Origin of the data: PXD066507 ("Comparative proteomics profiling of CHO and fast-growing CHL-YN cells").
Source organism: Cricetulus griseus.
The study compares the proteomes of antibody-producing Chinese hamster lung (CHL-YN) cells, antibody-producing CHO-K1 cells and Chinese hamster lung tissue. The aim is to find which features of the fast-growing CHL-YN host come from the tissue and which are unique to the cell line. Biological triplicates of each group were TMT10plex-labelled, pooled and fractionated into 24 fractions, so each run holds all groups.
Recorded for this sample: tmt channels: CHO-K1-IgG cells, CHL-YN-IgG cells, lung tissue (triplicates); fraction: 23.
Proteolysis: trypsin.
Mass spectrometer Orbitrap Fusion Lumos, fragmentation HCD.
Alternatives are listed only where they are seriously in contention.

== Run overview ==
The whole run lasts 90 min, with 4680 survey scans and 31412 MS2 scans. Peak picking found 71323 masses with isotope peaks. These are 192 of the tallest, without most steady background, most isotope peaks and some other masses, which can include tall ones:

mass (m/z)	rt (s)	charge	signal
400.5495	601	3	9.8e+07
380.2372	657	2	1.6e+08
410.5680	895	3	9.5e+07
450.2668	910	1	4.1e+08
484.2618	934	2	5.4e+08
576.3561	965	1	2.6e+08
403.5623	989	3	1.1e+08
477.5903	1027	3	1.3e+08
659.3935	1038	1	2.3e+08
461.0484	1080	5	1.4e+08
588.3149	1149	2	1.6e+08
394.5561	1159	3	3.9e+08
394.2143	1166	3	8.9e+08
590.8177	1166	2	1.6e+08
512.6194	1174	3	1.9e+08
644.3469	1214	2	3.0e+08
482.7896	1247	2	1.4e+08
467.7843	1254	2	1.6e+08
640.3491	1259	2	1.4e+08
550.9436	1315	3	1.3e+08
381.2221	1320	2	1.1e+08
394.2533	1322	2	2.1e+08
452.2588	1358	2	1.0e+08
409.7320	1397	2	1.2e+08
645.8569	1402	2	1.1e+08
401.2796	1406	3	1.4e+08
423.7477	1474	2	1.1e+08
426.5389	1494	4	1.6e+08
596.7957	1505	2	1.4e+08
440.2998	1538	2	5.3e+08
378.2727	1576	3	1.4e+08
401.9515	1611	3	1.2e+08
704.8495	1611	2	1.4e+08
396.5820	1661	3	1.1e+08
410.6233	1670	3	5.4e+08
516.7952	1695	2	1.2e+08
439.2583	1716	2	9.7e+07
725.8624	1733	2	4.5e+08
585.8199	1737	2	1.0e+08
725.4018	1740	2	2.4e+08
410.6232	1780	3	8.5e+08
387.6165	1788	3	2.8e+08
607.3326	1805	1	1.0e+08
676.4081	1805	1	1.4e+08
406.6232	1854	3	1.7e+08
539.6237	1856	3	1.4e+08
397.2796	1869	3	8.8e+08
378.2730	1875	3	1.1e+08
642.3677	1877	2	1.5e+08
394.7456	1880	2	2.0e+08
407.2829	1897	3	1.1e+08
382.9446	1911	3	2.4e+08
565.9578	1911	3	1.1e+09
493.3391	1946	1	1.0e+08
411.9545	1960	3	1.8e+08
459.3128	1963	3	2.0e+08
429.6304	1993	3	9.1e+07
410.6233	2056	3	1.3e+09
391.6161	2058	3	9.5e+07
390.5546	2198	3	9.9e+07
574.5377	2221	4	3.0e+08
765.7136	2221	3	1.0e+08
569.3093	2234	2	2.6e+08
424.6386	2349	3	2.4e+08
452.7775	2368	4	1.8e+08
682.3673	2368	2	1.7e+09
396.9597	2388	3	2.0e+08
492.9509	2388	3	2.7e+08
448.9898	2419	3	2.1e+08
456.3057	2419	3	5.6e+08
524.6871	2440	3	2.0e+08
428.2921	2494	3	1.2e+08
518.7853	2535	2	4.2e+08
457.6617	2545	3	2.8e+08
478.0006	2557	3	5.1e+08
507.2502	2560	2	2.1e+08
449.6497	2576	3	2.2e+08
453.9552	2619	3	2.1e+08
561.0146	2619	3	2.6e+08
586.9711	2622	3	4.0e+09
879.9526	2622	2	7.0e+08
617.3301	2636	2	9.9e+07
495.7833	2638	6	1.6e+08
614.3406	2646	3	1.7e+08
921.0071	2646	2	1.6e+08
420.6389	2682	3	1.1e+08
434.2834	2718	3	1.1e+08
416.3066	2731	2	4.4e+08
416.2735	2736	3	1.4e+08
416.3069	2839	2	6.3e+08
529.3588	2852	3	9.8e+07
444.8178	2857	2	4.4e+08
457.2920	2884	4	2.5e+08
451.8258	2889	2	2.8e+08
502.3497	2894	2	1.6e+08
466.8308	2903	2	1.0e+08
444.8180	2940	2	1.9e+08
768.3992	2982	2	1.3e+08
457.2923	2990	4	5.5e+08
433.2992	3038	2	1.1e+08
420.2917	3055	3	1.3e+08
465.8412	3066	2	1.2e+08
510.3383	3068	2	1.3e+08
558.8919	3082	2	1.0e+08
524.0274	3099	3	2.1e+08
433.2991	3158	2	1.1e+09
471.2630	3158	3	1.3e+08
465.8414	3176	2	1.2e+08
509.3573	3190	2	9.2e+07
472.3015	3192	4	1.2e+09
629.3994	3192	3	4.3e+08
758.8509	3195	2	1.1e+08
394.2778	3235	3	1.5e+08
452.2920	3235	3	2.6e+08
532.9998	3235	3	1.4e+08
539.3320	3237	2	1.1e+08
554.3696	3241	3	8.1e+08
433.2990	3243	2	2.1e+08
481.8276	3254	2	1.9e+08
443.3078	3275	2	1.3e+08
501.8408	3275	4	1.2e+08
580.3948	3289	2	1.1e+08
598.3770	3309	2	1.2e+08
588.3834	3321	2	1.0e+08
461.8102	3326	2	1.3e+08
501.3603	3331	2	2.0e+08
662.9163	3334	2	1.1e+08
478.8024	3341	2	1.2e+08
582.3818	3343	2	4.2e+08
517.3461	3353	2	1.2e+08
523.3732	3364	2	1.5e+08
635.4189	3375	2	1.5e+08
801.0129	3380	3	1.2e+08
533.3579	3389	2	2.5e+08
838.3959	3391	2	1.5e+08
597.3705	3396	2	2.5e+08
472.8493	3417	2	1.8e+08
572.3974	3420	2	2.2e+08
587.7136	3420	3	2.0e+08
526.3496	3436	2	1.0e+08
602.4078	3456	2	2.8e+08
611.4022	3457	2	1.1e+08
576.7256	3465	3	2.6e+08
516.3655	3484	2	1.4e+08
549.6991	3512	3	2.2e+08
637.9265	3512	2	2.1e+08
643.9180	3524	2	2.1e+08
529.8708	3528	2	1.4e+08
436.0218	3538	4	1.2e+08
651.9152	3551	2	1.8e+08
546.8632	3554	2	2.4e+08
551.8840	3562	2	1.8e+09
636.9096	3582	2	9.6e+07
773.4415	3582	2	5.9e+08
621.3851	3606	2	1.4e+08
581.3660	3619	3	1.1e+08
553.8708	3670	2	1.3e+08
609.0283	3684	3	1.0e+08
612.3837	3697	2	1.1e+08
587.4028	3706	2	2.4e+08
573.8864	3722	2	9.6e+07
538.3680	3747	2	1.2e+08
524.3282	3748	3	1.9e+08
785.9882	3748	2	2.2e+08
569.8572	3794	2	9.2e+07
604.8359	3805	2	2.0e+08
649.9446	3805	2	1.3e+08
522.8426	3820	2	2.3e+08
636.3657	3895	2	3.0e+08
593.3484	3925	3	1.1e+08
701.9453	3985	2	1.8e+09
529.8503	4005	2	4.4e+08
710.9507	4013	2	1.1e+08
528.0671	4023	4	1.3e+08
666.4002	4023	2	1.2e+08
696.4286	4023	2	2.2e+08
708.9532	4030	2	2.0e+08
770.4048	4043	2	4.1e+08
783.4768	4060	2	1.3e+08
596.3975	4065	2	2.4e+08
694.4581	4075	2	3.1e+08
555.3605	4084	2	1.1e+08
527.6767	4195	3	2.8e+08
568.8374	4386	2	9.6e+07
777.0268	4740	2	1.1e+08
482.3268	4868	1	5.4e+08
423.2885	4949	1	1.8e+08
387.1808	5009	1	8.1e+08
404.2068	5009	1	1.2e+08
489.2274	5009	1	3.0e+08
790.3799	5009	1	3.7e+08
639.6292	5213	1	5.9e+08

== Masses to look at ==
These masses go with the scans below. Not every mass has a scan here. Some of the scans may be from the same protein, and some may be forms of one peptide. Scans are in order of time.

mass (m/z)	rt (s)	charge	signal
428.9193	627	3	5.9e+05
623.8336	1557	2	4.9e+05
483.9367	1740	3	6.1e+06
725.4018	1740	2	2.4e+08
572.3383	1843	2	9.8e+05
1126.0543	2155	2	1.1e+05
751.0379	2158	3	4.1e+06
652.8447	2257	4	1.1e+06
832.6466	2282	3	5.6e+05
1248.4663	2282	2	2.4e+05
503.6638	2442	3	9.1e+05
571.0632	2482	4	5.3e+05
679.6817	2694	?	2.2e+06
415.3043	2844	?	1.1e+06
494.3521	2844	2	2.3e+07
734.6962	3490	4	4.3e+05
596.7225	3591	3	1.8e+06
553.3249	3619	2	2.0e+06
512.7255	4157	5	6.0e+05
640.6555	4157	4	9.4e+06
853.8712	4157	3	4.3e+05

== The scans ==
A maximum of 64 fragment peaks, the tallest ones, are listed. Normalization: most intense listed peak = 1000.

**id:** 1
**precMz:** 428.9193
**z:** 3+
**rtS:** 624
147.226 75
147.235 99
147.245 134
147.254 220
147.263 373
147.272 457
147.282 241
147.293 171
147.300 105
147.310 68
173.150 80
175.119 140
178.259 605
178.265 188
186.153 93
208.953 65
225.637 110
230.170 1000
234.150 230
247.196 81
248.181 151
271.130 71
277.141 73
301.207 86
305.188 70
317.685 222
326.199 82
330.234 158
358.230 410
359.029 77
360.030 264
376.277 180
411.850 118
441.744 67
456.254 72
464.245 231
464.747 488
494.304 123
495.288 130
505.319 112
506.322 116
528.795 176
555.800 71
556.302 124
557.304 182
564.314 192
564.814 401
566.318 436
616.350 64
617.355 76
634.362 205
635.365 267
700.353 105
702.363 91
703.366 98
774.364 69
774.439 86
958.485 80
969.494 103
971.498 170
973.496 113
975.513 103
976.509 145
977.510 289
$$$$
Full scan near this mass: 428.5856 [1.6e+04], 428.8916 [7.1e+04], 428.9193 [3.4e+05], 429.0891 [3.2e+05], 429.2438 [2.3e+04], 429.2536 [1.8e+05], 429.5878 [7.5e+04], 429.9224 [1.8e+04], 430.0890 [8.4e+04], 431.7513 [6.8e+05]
Match: none found

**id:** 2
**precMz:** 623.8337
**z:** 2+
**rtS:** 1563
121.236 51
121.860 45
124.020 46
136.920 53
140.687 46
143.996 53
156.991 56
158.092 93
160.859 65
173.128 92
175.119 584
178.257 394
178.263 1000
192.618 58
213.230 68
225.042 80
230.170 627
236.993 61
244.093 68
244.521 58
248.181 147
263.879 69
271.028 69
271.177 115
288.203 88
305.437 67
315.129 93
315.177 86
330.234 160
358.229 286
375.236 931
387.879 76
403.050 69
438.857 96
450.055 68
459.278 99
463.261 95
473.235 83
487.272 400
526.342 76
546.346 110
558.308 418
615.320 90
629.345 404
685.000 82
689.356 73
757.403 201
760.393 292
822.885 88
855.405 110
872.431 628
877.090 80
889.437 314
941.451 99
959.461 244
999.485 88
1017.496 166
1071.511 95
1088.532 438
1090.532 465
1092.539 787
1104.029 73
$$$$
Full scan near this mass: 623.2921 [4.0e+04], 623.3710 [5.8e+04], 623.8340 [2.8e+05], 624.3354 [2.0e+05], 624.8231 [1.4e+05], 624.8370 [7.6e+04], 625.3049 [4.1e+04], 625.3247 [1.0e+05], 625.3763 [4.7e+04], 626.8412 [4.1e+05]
Match: [TMT6plex]-QEAAQDSLR
Confidence: 0.99
From: Torsin-1A-interacting protein 1 (LOC100755074, G3H7J2)
Explained peaks:
158.092 y1-NH3
175.119 y1
230.170 cleaved tag
244.093 QD internal
271.177 y2-NH3
288.203 y2
315.129 AQD internal
330.234 a1
358.229 b1
375.236 y3
459.278 a2
473.235 y4-NH3
487.272 b2
558.308 b3
615.320 parent-NH3(2+)
629.345 b4
689.356 y6
757.403 b5
760.393 y7
855.405 b6-NH3
872.431 b6
889.437 y8
941.451 b7-H2O
959.461 b7

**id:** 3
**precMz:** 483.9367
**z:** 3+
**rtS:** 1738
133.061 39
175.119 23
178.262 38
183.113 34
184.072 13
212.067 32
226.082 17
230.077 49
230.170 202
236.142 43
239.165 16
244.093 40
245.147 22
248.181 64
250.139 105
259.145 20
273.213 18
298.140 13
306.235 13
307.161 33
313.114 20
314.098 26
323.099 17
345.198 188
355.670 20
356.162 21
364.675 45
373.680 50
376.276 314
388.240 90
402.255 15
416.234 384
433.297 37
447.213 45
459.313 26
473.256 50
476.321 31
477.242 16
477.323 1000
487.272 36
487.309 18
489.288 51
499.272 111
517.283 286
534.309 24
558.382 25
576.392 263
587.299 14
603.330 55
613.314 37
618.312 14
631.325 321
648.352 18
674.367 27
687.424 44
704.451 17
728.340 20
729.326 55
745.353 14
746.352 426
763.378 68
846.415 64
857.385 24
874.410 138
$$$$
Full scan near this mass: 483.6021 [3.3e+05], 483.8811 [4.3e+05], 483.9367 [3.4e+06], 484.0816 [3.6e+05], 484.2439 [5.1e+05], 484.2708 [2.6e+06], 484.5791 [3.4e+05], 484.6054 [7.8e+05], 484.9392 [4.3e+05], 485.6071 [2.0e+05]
Match: [TMT6plex]-DATNDQVTK[TMT6plex]
Confidence: 0.99
From: Isocitrate dehydrogenase [NADP] (Idh1, G3HU51)
Explained peaks:
230.077 ND internal
230.170 cleaved tag
239.165 y2(2+)
244.093 DQ internal
345.198 b1
376.276 y1
388.240 a2
416.234 b2
459.313 y2-H2O
477.323 y2
489.288 a3
499.272 b3-H2O
517.283 b3
558.382 y3-H2O
576.392 y3
603.330 a4
613.314 b4-H2O
631.325 b4
687.424 y4-NH3
704.451 y4
728.340 b5-H2O
729.326 b5-NH3
746.352 b5
846.415 a6
857.385 b6-NH3
874.410 b6

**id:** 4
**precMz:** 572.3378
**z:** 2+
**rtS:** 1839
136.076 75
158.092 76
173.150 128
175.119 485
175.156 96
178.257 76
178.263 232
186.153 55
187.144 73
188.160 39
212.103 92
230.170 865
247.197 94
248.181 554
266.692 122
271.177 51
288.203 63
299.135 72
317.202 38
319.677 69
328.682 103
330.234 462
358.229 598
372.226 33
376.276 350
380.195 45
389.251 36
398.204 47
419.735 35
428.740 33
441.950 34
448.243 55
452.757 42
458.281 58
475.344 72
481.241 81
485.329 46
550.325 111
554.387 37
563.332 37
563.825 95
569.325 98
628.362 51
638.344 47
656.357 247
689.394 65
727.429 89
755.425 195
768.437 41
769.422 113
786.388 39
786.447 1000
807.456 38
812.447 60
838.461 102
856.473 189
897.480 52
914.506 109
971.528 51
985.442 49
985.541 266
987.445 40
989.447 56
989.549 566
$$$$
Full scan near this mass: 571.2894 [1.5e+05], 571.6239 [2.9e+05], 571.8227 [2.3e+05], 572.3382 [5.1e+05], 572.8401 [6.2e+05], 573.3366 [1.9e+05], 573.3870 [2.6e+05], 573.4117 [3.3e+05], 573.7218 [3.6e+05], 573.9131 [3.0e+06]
Match: [TMT6plex]-QPNSVTIR
Confidence: 0.99
From: Centromere/kinetochore protein zw10 homolog (Zw10, G3ILM5)
Explained peaks:
158.092 y1-NH3
175.119 y1
212.103 PN internal
230.170 cleaved tag
271.177 y2-NH3
288.203 y2
299.135 PNS internal
330.234 a1
358.229 b1
372.226 y3-NH3
389.251 y3
398.204 PNSV internal
563.332 parent-H2O(2+)
563.825 parent-NH3(2+)
569.325 b3
628.362 a4
638.344 b4-H2O
656.357 b4
689.394 y6
727.429 a5
755.425 b5
768.437 y7-H2O
769.422 y7-NH3
786.447 y7
838.461 b6-H2O
856.473 b6

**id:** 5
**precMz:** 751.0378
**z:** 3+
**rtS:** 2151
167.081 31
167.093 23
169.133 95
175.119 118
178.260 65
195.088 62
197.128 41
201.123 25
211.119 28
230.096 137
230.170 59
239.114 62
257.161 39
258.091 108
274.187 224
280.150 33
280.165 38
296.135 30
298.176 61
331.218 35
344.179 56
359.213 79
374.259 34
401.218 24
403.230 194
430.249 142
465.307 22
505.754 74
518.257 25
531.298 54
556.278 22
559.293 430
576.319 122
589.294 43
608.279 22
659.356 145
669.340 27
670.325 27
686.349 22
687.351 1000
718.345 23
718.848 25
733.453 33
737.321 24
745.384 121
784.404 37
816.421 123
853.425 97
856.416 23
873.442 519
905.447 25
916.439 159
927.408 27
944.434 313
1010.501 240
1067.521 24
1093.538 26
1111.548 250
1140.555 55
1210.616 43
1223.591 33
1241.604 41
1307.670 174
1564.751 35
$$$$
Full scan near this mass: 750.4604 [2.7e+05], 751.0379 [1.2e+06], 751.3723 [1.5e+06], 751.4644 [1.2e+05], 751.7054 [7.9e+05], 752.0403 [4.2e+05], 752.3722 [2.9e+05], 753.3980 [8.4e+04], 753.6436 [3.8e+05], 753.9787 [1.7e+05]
Match: [TMT6plex]-EAEQPC[Carbamidomethyl]PVTHGAGVADEVR
Confidence: 0.99
From: Opioid growth factor receptor (Ogfr, A0A8C2MI17)
Explained peaks:
167.093 HG-CO internal
169.133 PV-CO internal
175.119 y1
195.088 HG internal
197.128 PV internal
201.123 VT internal
211.119 TH-CO internal
230.096 PC[Carbamidomethyl]-CO internal
230.170 cleaved tag
239.114 TH internal
257.161 y2-NH3
258.091 PC[Carbamidomethyl] internal
274.187 y2
280.165 PVT-H2O internal
296.135 THG internal
298.176 PVT internal
331.218 a1
359.213 b1
403.230 y3
430.249 b2
505.754 y10(2+)
518.257 y4
531.298 a3
556.278 y11(2+)
559.293 b3
589.294 y5
659.356 a4
669.340 b4-H2O
670.325 b4-NH3
687.351 b4
718.345 b11(2+)
718.848 b11(2+)+i
745.384 y7
784.404 b5
816.421 y8
856.416 y9-NH3
873.442 y9
916.439 a6
927.408 b6-NH3
944.434 b6
1010.501 y10
1093.538 y11-H2O
1111.548 y11
1140.555 b8
1210.616 y12
1223.591 b9-H2O
1241.604 b9
1307.670 y13
1564.751 y15

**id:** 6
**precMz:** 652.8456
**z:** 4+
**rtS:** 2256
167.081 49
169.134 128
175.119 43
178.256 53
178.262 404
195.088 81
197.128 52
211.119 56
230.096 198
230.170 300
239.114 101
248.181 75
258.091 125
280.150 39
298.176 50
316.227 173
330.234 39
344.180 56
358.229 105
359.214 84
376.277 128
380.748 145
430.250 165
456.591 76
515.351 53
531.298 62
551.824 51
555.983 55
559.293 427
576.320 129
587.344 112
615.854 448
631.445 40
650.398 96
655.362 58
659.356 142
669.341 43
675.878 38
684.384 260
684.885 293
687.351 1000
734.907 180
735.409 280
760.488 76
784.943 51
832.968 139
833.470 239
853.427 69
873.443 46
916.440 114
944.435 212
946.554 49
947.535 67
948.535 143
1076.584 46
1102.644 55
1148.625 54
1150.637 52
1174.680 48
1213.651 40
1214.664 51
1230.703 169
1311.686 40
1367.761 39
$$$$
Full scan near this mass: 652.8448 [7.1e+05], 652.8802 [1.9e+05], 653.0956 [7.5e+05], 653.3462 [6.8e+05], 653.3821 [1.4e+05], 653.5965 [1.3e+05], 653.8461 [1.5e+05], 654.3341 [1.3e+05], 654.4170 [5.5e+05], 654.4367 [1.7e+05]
Against scan 5, this peptide measures about 357.26 Da heavier. The peaks in common include scan 5's b1, b2, b3, b4 and b6. Moved by the same mass: that scan's y2 to 631.445 (y3 here), y3 to 760.488 (y4 here), y5 to 946.554 (y6 here), y7 to 1102.644 (y8 here), y9 to 1230.703 (y10 here).
Match: [TMT6plex]-EAEQPC[Carbamidomethyl]PVTHGAGVADEVRK[TMT6plex]
Confidence: 0.99
From: Opioid growth factor receptor (Ogfr, A0A8C2MI17)
Explained peaks:
169.134 PV-CO internal
195.088 HG internal
197.128 PV internal
211.119 TH-CO internal
230.096 PC[Carbamidomethyl]-CO internal
230.170 cleaved tag
239.114 TH internal
258.091 PC[Carbamidomethyl] internal
298.176 PVT internal
316.227 y3(2+)
359.214 b1
376.277 y1
380.748 y4(2+)
430.250 b2
456.591 y11(3+)
515.351 y2-NH3
531.298 a3
551.824 y8(2+)
559.293 b3
587.344 y9(2+)
615.854 y10(2+)
631.445 y3
659.356 a4
669.341 b4-H2O
684.384 y11(2+)
684.885 y11(2+)+i
687.351 b4
734.907 y12(2+)
735.409 y12(2+)+i
760.488 y4
832.968 y14(2+)
833.470 y14(2+)+i
916.440 a6
944.435 b6
946.554 y6
1102.644 y8
1230.703 y10
1367.761 y11

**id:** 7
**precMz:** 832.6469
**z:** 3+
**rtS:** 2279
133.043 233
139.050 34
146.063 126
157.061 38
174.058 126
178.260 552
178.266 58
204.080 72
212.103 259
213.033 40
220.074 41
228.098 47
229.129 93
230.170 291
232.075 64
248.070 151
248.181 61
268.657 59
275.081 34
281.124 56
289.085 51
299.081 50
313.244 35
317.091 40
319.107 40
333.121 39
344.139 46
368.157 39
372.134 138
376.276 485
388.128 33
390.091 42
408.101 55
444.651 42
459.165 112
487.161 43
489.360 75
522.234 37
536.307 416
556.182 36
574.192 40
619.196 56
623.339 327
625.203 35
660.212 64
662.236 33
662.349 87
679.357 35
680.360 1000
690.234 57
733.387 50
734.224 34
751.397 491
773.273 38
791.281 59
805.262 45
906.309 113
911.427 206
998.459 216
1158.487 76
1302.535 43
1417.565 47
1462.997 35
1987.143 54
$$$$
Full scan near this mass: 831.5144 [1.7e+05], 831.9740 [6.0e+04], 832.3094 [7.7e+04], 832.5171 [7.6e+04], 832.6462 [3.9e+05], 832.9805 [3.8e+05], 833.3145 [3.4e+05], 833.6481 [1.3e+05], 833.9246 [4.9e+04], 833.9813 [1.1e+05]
Match: [Acetyl]-MDPNC[Carbamidomethyl]SC[Carbamidomethyl]ATDGSC[Carbamidomethyl]SC[Carbamidomethyl]AGSC[Carbamidomethyl]K[TMT6plex]
Confidence: 0.99
From: Metallothionein-2 (MT2, P67981)
Explained peaks:
133.043 imm. C(cam)
146.063 a1
174.058 b1
204.080 C[Carbamidomethyl]A-CO internal
212.103 PN internal
220.074 C[Carbamidomethyl]S-CO internal
230.170 cleaved tag
232.075 C[Carbamidomethyl]A internal
248.070 C[Carbamidomethyl]S internal
268.657 y2(2+)
275.081 NC[Carbamidomethyl] internal
289.085 b2
319.107 SC[Carbamidomethyl]A internal
333.121 C[Carbamidomethyl]AT internal
372.134 PNC[Carbamidomethyl] internal
376.276 y1
390.091 C[Carbamidomethyl]SC[Carbamidomethyl]-H2O internal
408.101 C[Carbamidomethyl]SC[Carbamidomethyl] internal
459.165 PNC[Carbamidomethyl]S internal
487.161 DPNC[Carbamidomethyl] internal
536.307 y2
619.196 PNC[Carbamidomethyl]SC[Carbamidomethyl] internal
623.339 y3
660.212 b5
662.349 y4-H2O
680.360 y4
690.234 PNC[Carbamidomethyl]SC[Carbamidomethyl]A internal
733.387 y5-H2O
751.397 y5
911.427 y6
998.459 y7
1158.487 y8
1302.535 y10
1417.565 y11

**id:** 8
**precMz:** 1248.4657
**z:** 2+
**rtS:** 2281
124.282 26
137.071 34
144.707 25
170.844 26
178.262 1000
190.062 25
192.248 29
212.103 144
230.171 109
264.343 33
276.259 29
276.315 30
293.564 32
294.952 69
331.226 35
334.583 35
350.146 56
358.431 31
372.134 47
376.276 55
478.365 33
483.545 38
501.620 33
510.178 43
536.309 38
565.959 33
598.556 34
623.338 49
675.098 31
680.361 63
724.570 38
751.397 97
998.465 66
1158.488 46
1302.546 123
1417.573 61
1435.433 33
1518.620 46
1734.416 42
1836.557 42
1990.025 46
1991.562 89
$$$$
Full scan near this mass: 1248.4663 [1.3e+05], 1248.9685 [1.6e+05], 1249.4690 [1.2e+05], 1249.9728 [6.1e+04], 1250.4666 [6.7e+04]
Same neutral mass as scan 7, in a different charge state and at about the same time. Recurring here: that scan's y2, y3, y4, y5, y7, y8, y10 and y11.
Match: [Acetyl]-MDPNC[Carbamidomethyl]SC[Carbamidomethyl]ATDGSC[Carbamidomethyl]SC[Carbamidomethyl]AGSC[Carbamidomethyl]K[TMT6plex]
Confidence: 0.99
From: Metallothionein-2 (MT2, P67981)
Explained peaks:
230.171 cleaved tag
372.134 PNC[Carbamidomethyl] internal
376.276 y1
536.309 y2
623.338 y3
680.361 y4
751.397 y5
998.465 y7
1158.488 y8
1302.546 y10
1417.573 y11
1518.620 y12

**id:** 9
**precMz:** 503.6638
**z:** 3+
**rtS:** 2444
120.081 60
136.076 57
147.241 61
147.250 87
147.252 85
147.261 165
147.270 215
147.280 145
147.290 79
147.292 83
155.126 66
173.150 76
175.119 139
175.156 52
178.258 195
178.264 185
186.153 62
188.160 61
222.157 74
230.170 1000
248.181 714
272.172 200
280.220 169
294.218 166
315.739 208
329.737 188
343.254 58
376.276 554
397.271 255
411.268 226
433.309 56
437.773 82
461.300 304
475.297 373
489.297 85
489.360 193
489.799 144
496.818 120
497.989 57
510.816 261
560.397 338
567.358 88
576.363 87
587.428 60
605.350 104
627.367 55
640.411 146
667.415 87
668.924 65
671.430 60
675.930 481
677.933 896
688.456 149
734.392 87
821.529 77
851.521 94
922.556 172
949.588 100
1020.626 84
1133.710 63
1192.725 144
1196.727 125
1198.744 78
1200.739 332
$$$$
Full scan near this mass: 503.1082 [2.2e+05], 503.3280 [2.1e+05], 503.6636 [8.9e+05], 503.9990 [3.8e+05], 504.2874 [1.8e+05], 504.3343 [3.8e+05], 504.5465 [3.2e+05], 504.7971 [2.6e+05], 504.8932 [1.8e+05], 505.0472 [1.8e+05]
Match: [TMT6plex]-K[TMT6plex]AYQALK[TMT6plex]
Confidence: 0.95
From: Large ribosomal subunit protein uL30 (Rpl7l1, G3HR61)
Explained peaks:
136.076 imm. Y
230.170 cleaved tag
294.218 b1(2+)
329.737 b2(2+)
376.276 y1
411.268 b3(2+)
475.297 b4(2+)
489.360 y2
497.989 parent-NH3(3+)
510.816 b5(2+)
560.397 y3
567.358 b6(2+)
587.428 b1
671.430 y4-NH3
688.456 y4
821.529 b3
851.521 y5
922.556 y6
949.588 b4
1020.626 b5
1133.710 b6

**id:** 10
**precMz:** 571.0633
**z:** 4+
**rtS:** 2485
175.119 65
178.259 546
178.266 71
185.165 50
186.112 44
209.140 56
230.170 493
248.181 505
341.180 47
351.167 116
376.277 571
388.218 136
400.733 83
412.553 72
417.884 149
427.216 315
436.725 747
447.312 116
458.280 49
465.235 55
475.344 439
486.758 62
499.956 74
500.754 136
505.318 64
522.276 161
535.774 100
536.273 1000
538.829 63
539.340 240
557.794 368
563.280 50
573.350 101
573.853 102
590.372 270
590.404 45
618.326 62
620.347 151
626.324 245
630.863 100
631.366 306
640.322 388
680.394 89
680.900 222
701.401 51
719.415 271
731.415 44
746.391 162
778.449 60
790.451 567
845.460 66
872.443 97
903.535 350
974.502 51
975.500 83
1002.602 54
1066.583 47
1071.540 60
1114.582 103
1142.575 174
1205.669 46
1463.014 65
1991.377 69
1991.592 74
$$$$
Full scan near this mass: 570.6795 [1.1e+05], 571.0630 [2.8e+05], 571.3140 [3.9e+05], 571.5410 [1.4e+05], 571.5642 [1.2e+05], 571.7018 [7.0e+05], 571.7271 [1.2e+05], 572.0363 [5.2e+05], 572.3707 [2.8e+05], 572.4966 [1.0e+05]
Match: [TMT6plex]-RNEQN[Deamidated]GAAAHVIAEDVK[TMT6plex]
Confidence: 0.90
Close rivals: [TMT6plex]-RN[Deamidated]EQNGAAAHVIAEDVK[TMT6plex], probability 0.10
From: DNA-directed RNA polymerase II subunit RPB1 (POLR2A, P11414)
Explained peaks (first sequence):
230.170 cleaved tag
376.277 y1
427.216 b10(3+)
436.725 b5(2+)
465.235 b6(2+)
475.344 y2
500.754 b7(2+)
536.273 b8(2+)
563.280 b9-NH3(2+)
573.350 y3-NH3
590.372 y3
640.322 b10(2+)
701.401 y4-H2O
719.415 y4
746.391 b12(2+)
790.451 y5
872.443 b5
903.535 y6
1002.602 y7
1071.540 b8
1114.582 a9
1142.575 b9

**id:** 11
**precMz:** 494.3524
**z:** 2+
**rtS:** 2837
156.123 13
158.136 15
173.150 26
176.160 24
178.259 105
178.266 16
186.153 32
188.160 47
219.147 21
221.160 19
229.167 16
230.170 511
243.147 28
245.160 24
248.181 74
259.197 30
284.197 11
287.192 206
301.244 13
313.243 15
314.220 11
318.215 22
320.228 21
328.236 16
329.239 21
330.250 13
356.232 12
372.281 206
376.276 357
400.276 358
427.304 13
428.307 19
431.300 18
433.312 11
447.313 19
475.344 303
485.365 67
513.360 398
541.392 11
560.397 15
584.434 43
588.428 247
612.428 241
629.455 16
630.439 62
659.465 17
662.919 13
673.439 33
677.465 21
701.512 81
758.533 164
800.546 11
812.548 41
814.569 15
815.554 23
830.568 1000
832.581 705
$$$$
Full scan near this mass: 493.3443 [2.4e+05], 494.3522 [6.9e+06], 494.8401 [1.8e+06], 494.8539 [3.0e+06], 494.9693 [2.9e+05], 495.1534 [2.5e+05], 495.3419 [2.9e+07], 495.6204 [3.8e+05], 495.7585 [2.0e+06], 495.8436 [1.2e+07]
Match: unassigned

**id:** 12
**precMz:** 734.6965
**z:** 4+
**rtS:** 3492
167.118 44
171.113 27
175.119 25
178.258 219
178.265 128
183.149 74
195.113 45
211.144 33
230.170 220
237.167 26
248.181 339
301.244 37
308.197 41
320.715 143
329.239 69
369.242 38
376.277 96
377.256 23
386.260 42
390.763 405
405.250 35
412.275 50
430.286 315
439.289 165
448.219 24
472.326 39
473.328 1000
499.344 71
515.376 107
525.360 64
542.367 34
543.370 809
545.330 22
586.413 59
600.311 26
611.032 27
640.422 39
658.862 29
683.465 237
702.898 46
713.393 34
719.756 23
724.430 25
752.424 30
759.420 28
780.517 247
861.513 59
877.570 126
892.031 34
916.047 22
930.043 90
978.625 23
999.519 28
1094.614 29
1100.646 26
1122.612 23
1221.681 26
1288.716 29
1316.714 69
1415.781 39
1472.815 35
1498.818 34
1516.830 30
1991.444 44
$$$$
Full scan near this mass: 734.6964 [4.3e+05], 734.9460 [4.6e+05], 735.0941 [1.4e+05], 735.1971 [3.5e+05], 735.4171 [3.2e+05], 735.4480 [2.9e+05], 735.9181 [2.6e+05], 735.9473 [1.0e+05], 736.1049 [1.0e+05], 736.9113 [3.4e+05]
Match: unidentified

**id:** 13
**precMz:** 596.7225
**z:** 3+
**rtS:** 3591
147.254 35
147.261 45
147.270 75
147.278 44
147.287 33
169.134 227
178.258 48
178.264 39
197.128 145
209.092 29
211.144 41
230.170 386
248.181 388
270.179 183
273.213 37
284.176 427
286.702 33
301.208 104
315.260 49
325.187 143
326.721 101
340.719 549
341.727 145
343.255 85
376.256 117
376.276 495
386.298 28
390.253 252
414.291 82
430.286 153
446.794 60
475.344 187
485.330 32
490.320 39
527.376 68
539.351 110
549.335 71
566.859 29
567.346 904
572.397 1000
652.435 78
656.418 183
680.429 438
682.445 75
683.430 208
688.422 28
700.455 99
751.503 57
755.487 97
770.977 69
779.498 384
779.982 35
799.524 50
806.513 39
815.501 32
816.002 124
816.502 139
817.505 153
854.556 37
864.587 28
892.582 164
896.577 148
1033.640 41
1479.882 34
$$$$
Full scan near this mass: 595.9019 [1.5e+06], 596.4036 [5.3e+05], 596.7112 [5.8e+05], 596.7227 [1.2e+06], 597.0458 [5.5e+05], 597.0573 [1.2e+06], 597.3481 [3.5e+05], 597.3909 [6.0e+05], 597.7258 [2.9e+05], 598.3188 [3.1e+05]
Match: [TMT6plex]-ISHLVLPVQPVK[TMT6plex]
Confidence: 0.99
From: Torsin-1A-interacting protein 1 (LOC100755074, G3H7J2)
Explained peaks:
169.134 PV-CO internal
197.128 PV internal
211.144 LP internal
230.170 cleaved tag
284.176 b3(2+)
286.702 y3(2+)
315.260 a1
325.187 PVQ internal
340.719 b4(2+)
343.255 b1
376.276 y1
390.253 b5(2+)
430.286 b2
446.794 b6(2+)
475.344 y2
539.351 a3
549.335 b3-H2O
567.346 b3
572.397 y3
652.435 a4
680.429 b4
682.445 y4-H2O
683.430 y4-NH3
700.455 y4
751.503 a5
779.498 b5
799.524 y5
864.587 a6
892.582 b6
896.577 y6

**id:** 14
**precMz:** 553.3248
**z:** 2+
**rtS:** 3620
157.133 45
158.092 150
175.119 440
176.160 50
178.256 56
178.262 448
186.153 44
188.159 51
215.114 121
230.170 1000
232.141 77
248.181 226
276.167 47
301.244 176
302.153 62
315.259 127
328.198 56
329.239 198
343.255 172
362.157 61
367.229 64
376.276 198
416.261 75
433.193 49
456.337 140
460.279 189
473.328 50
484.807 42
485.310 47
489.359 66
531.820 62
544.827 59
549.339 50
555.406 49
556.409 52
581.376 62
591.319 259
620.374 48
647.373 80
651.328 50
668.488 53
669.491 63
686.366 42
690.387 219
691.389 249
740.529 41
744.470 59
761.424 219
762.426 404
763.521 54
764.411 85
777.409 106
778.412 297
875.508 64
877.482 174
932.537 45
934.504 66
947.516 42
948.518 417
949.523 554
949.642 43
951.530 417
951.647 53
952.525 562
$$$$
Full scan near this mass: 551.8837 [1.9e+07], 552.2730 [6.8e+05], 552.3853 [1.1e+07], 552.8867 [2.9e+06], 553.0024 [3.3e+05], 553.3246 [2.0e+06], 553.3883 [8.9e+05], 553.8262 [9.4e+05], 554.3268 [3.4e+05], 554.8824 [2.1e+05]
Match: [TMT6plex]-VMMVALGR
Confidence: 0.99
From: Ribosome assembly factor mrt4 (Mrto4, A0A8C2QDM1)
Explained peaks:
158.092 y1-NH3
175.119 y1
215.114 y2-NH3
230.170 cleaved tag
232.141 y2
301.244 a1
302.153 MVA internal
328.198 y3-NH3
329.239 b1
362.157 MMV internal
416.261 y4
433.193 MMVA internal
460.279 b2
591.319 b3
690.387 b4
761.424 b5
777.409 y7

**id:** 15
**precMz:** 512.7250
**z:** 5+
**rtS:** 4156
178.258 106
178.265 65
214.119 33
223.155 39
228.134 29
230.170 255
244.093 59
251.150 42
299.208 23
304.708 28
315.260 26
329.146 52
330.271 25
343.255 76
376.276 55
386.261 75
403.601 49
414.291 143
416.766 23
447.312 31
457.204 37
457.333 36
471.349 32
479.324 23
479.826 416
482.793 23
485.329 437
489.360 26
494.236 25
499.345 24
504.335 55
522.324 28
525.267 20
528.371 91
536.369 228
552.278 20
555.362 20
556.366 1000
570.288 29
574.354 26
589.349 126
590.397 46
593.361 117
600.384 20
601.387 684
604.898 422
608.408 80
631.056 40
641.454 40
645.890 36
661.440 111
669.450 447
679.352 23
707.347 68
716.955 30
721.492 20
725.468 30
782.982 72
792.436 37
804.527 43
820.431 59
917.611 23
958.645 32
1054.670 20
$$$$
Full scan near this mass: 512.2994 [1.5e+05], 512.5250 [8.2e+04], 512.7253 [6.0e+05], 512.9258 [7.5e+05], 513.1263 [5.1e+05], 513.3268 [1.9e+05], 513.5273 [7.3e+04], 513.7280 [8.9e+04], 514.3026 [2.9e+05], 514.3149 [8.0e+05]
Match: [TMT6plex]-LAAAILGGVDQIHIK[TMT6plex]PGAK[TMT6plex]
Confidence: 0.99
From: rRNA 2'-O-methyltransferase fibrillarin isoform X2 (Fbl, A0A061HTZ6)
Explained peaks:
214.119 AAA internal
223.155 IH-CO internal
228.134 LGG internal
230.170 cleaved tag
244.093 DQ internal
251.150 IH internal
315.260 a1
329.146 GGVD internal
343.255 b1
376.276 y1
403.601 y7(3+)
414.291 b2
447.312 y2
457.333 a3
471.349 IK[TMT6plex] internal
479.826 y5(2+)
485.329 b3
494.236 DQIH internal
504.335 y3
522.324 y10(3+)
528.371 a4
536.369 y6(2+)
556.366 b4
574.354 y12(3+)
593.361 y13(3+)
601.387 y4
604.898 y7(2+)
608.408 HIK[TMT6plex] internal
631.056 y14(3+)
641.454 a5
661.440 y8(2+)
669.450 b5
716.955 y9-NH3(2+)
721.492 IHIK[TMT6plex] internal
725.468 y9(2+)
782.982 y10(2+)
958.645 y5

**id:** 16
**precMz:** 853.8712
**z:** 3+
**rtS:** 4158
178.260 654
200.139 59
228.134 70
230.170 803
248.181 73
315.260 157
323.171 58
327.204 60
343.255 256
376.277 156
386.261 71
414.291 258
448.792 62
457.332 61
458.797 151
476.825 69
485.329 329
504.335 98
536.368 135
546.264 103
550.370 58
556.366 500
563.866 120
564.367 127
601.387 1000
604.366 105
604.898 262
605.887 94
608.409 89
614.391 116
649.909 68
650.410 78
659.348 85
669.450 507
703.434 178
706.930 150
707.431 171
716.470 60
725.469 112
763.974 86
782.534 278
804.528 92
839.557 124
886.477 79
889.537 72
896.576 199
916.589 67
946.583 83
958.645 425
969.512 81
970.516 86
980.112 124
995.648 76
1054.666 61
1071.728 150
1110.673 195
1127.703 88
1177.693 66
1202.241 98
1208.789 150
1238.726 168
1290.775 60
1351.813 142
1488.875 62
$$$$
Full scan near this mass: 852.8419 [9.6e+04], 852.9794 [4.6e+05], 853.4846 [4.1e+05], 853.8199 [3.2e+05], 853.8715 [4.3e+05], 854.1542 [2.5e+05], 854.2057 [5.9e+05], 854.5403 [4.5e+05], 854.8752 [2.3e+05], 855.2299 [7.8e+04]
The same neutral mass as scan 15, in a different charge state and at about the same time. Shared peaks include scan 15's b5, y1, y3, y4, y5, y6(2+), y7(2+) and y9(2+).
Match: [TMT6plex]-LAAAILGGVDQIHIK[TMT6plex]PGAK[TMT6plex]
Confidence: 0.99
From: rRNA 2'-O-methyltransferase fibrillarin isoform X2 (Fbl, A0A061HTZ6)
Explained peaks:
228.134 LGG internal
230.170 cleaved tag
315.260 a1
327.204 AAAI internal
343.255 b1
376.277 y1
414.291 b2
457.332 a3
485.329 b3
504.335 y3
536.368 y6(2+)
556.366 b4
601.387 y4
604.898 y7(2+)
608.409 HIK[TMT6plex] internal
669.450 b5
725.469 y9(2+)
782.534 b6
839.557 b7
889.537 y13(2+)
896.576 b8
958.645 y5
980.112 b15(2+)
995.648 b9
1071.728 y6
1110.673 b10
1208.789 y7
1238.726 b11
1351.813 b12
1488.875 b13
Another precursor seems to contribute: [TMT6plex]-EK[TMT6plex]LSPLTANLM[Oxidation]NLLAENGR [z=3] - y5 546.264, y6 659.348, b2 716.470, y8 886.477, b4 916.589

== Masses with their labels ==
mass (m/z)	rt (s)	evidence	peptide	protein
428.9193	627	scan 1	not assigned	-
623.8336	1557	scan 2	[TMT6plex]-QEAAQDSLR	Torsin-1A-interacting protein 1 (G3H7J2)
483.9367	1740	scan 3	[TMT6plex]-DATNDQVTK[TMT6plex]	Idh1
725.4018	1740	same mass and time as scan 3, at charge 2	[TMT6plex]-DATNDQVTK[TMT6plex]	Idh1
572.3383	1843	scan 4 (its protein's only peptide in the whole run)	[TMT6plex]-QPNSVTIR	Zw10 (rests on one peptide)
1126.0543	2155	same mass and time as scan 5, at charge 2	[TMT6plex]-EAEQPC[Carbamidomethyl]PVTHGAGVADEVR	Ogfr
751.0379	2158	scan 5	[TMT6plex]-EAEQPC[Carbamidomethyl]PVTHGAGVADEVR	Ogfr
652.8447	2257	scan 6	[TMT6plex]-EAEQPC[Carbamidomethyl]PVTHGAGVADEVRK[TMT6plex]	Ogfr
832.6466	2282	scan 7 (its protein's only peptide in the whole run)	[Acetyl]-MDPNC[Carbamidomethyl]SC[Carbamidomethyl]ATDGSC[Carbamidomethyl]SC[Carbamidomethyl]AGSC[Carbamidomethyl]K[TMT6plex]	MT2 (rests on one peptide)
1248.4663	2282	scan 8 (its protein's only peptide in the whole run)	[Acetyl]-MDPNC[Carbamidomethyl]SC[Carbamidomethyl]ATDGSC[Carbamidomethyl]SC[Carbamidomethyl]AGSC[Carbamidomethyl]K[TMT6plex]	MT2 (rests on one peptide)
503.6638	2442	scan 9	[TMT6plex]-K[TMT6plex]AYQALK[TMT6plex]	Rpl7l1
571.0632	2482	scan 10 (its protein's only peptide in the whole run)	[TMT6plex]-RNEQN[Deamidated]GAAAHVIAEDVK[TMT6plex] (site uncertain)	POLR2A (rests on one peptide)
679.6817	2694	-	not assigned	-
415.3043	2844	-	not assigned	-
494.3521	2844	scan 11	not assigned	-
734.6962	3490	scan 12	not assigned	-
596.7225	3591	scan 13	[TMT6plex]-ISHLVLPVQPVK[TMT6plex]	Torsin-1A-interacting protein 1 (G3H7J2)
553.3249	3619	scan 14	[TMT6plex]-VMMVALGR	Mrto4
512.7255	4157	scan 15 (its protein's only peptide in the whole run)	[TMT6plex]-LAAAILGGVDQIHIK[TMT6plex]PGAK[TMT6plex]	Fbl (rests on one peptide)
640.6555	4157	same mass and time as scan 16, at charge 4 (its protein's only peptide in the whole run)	[TMT6plex]-LAAAILGGVDQIHIK[TMT6plex]PGAK[TMT6plex]	Fbl (rests on one peptide)
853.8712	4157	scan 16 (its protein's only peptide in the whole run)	[TMT6plex]-LAAAILGGVDQIHIK[TMT6plex]PGAK[TMT6plex]	Fbl (rests on one peptide)

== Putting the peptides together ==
- Scans 2 and 13: 2 peptides of Torsin-1A-interacting protein 1 (LOC100755074, G3H7J2). These scans cover residues 209-217 and 459-470 of its 479 residues.
- Scans 5 and 6: 2 peptides of Opioid growth factor receptor (Ogfr, A0A8C2MI17). These scans cover residues 405-424 of its 515 residues.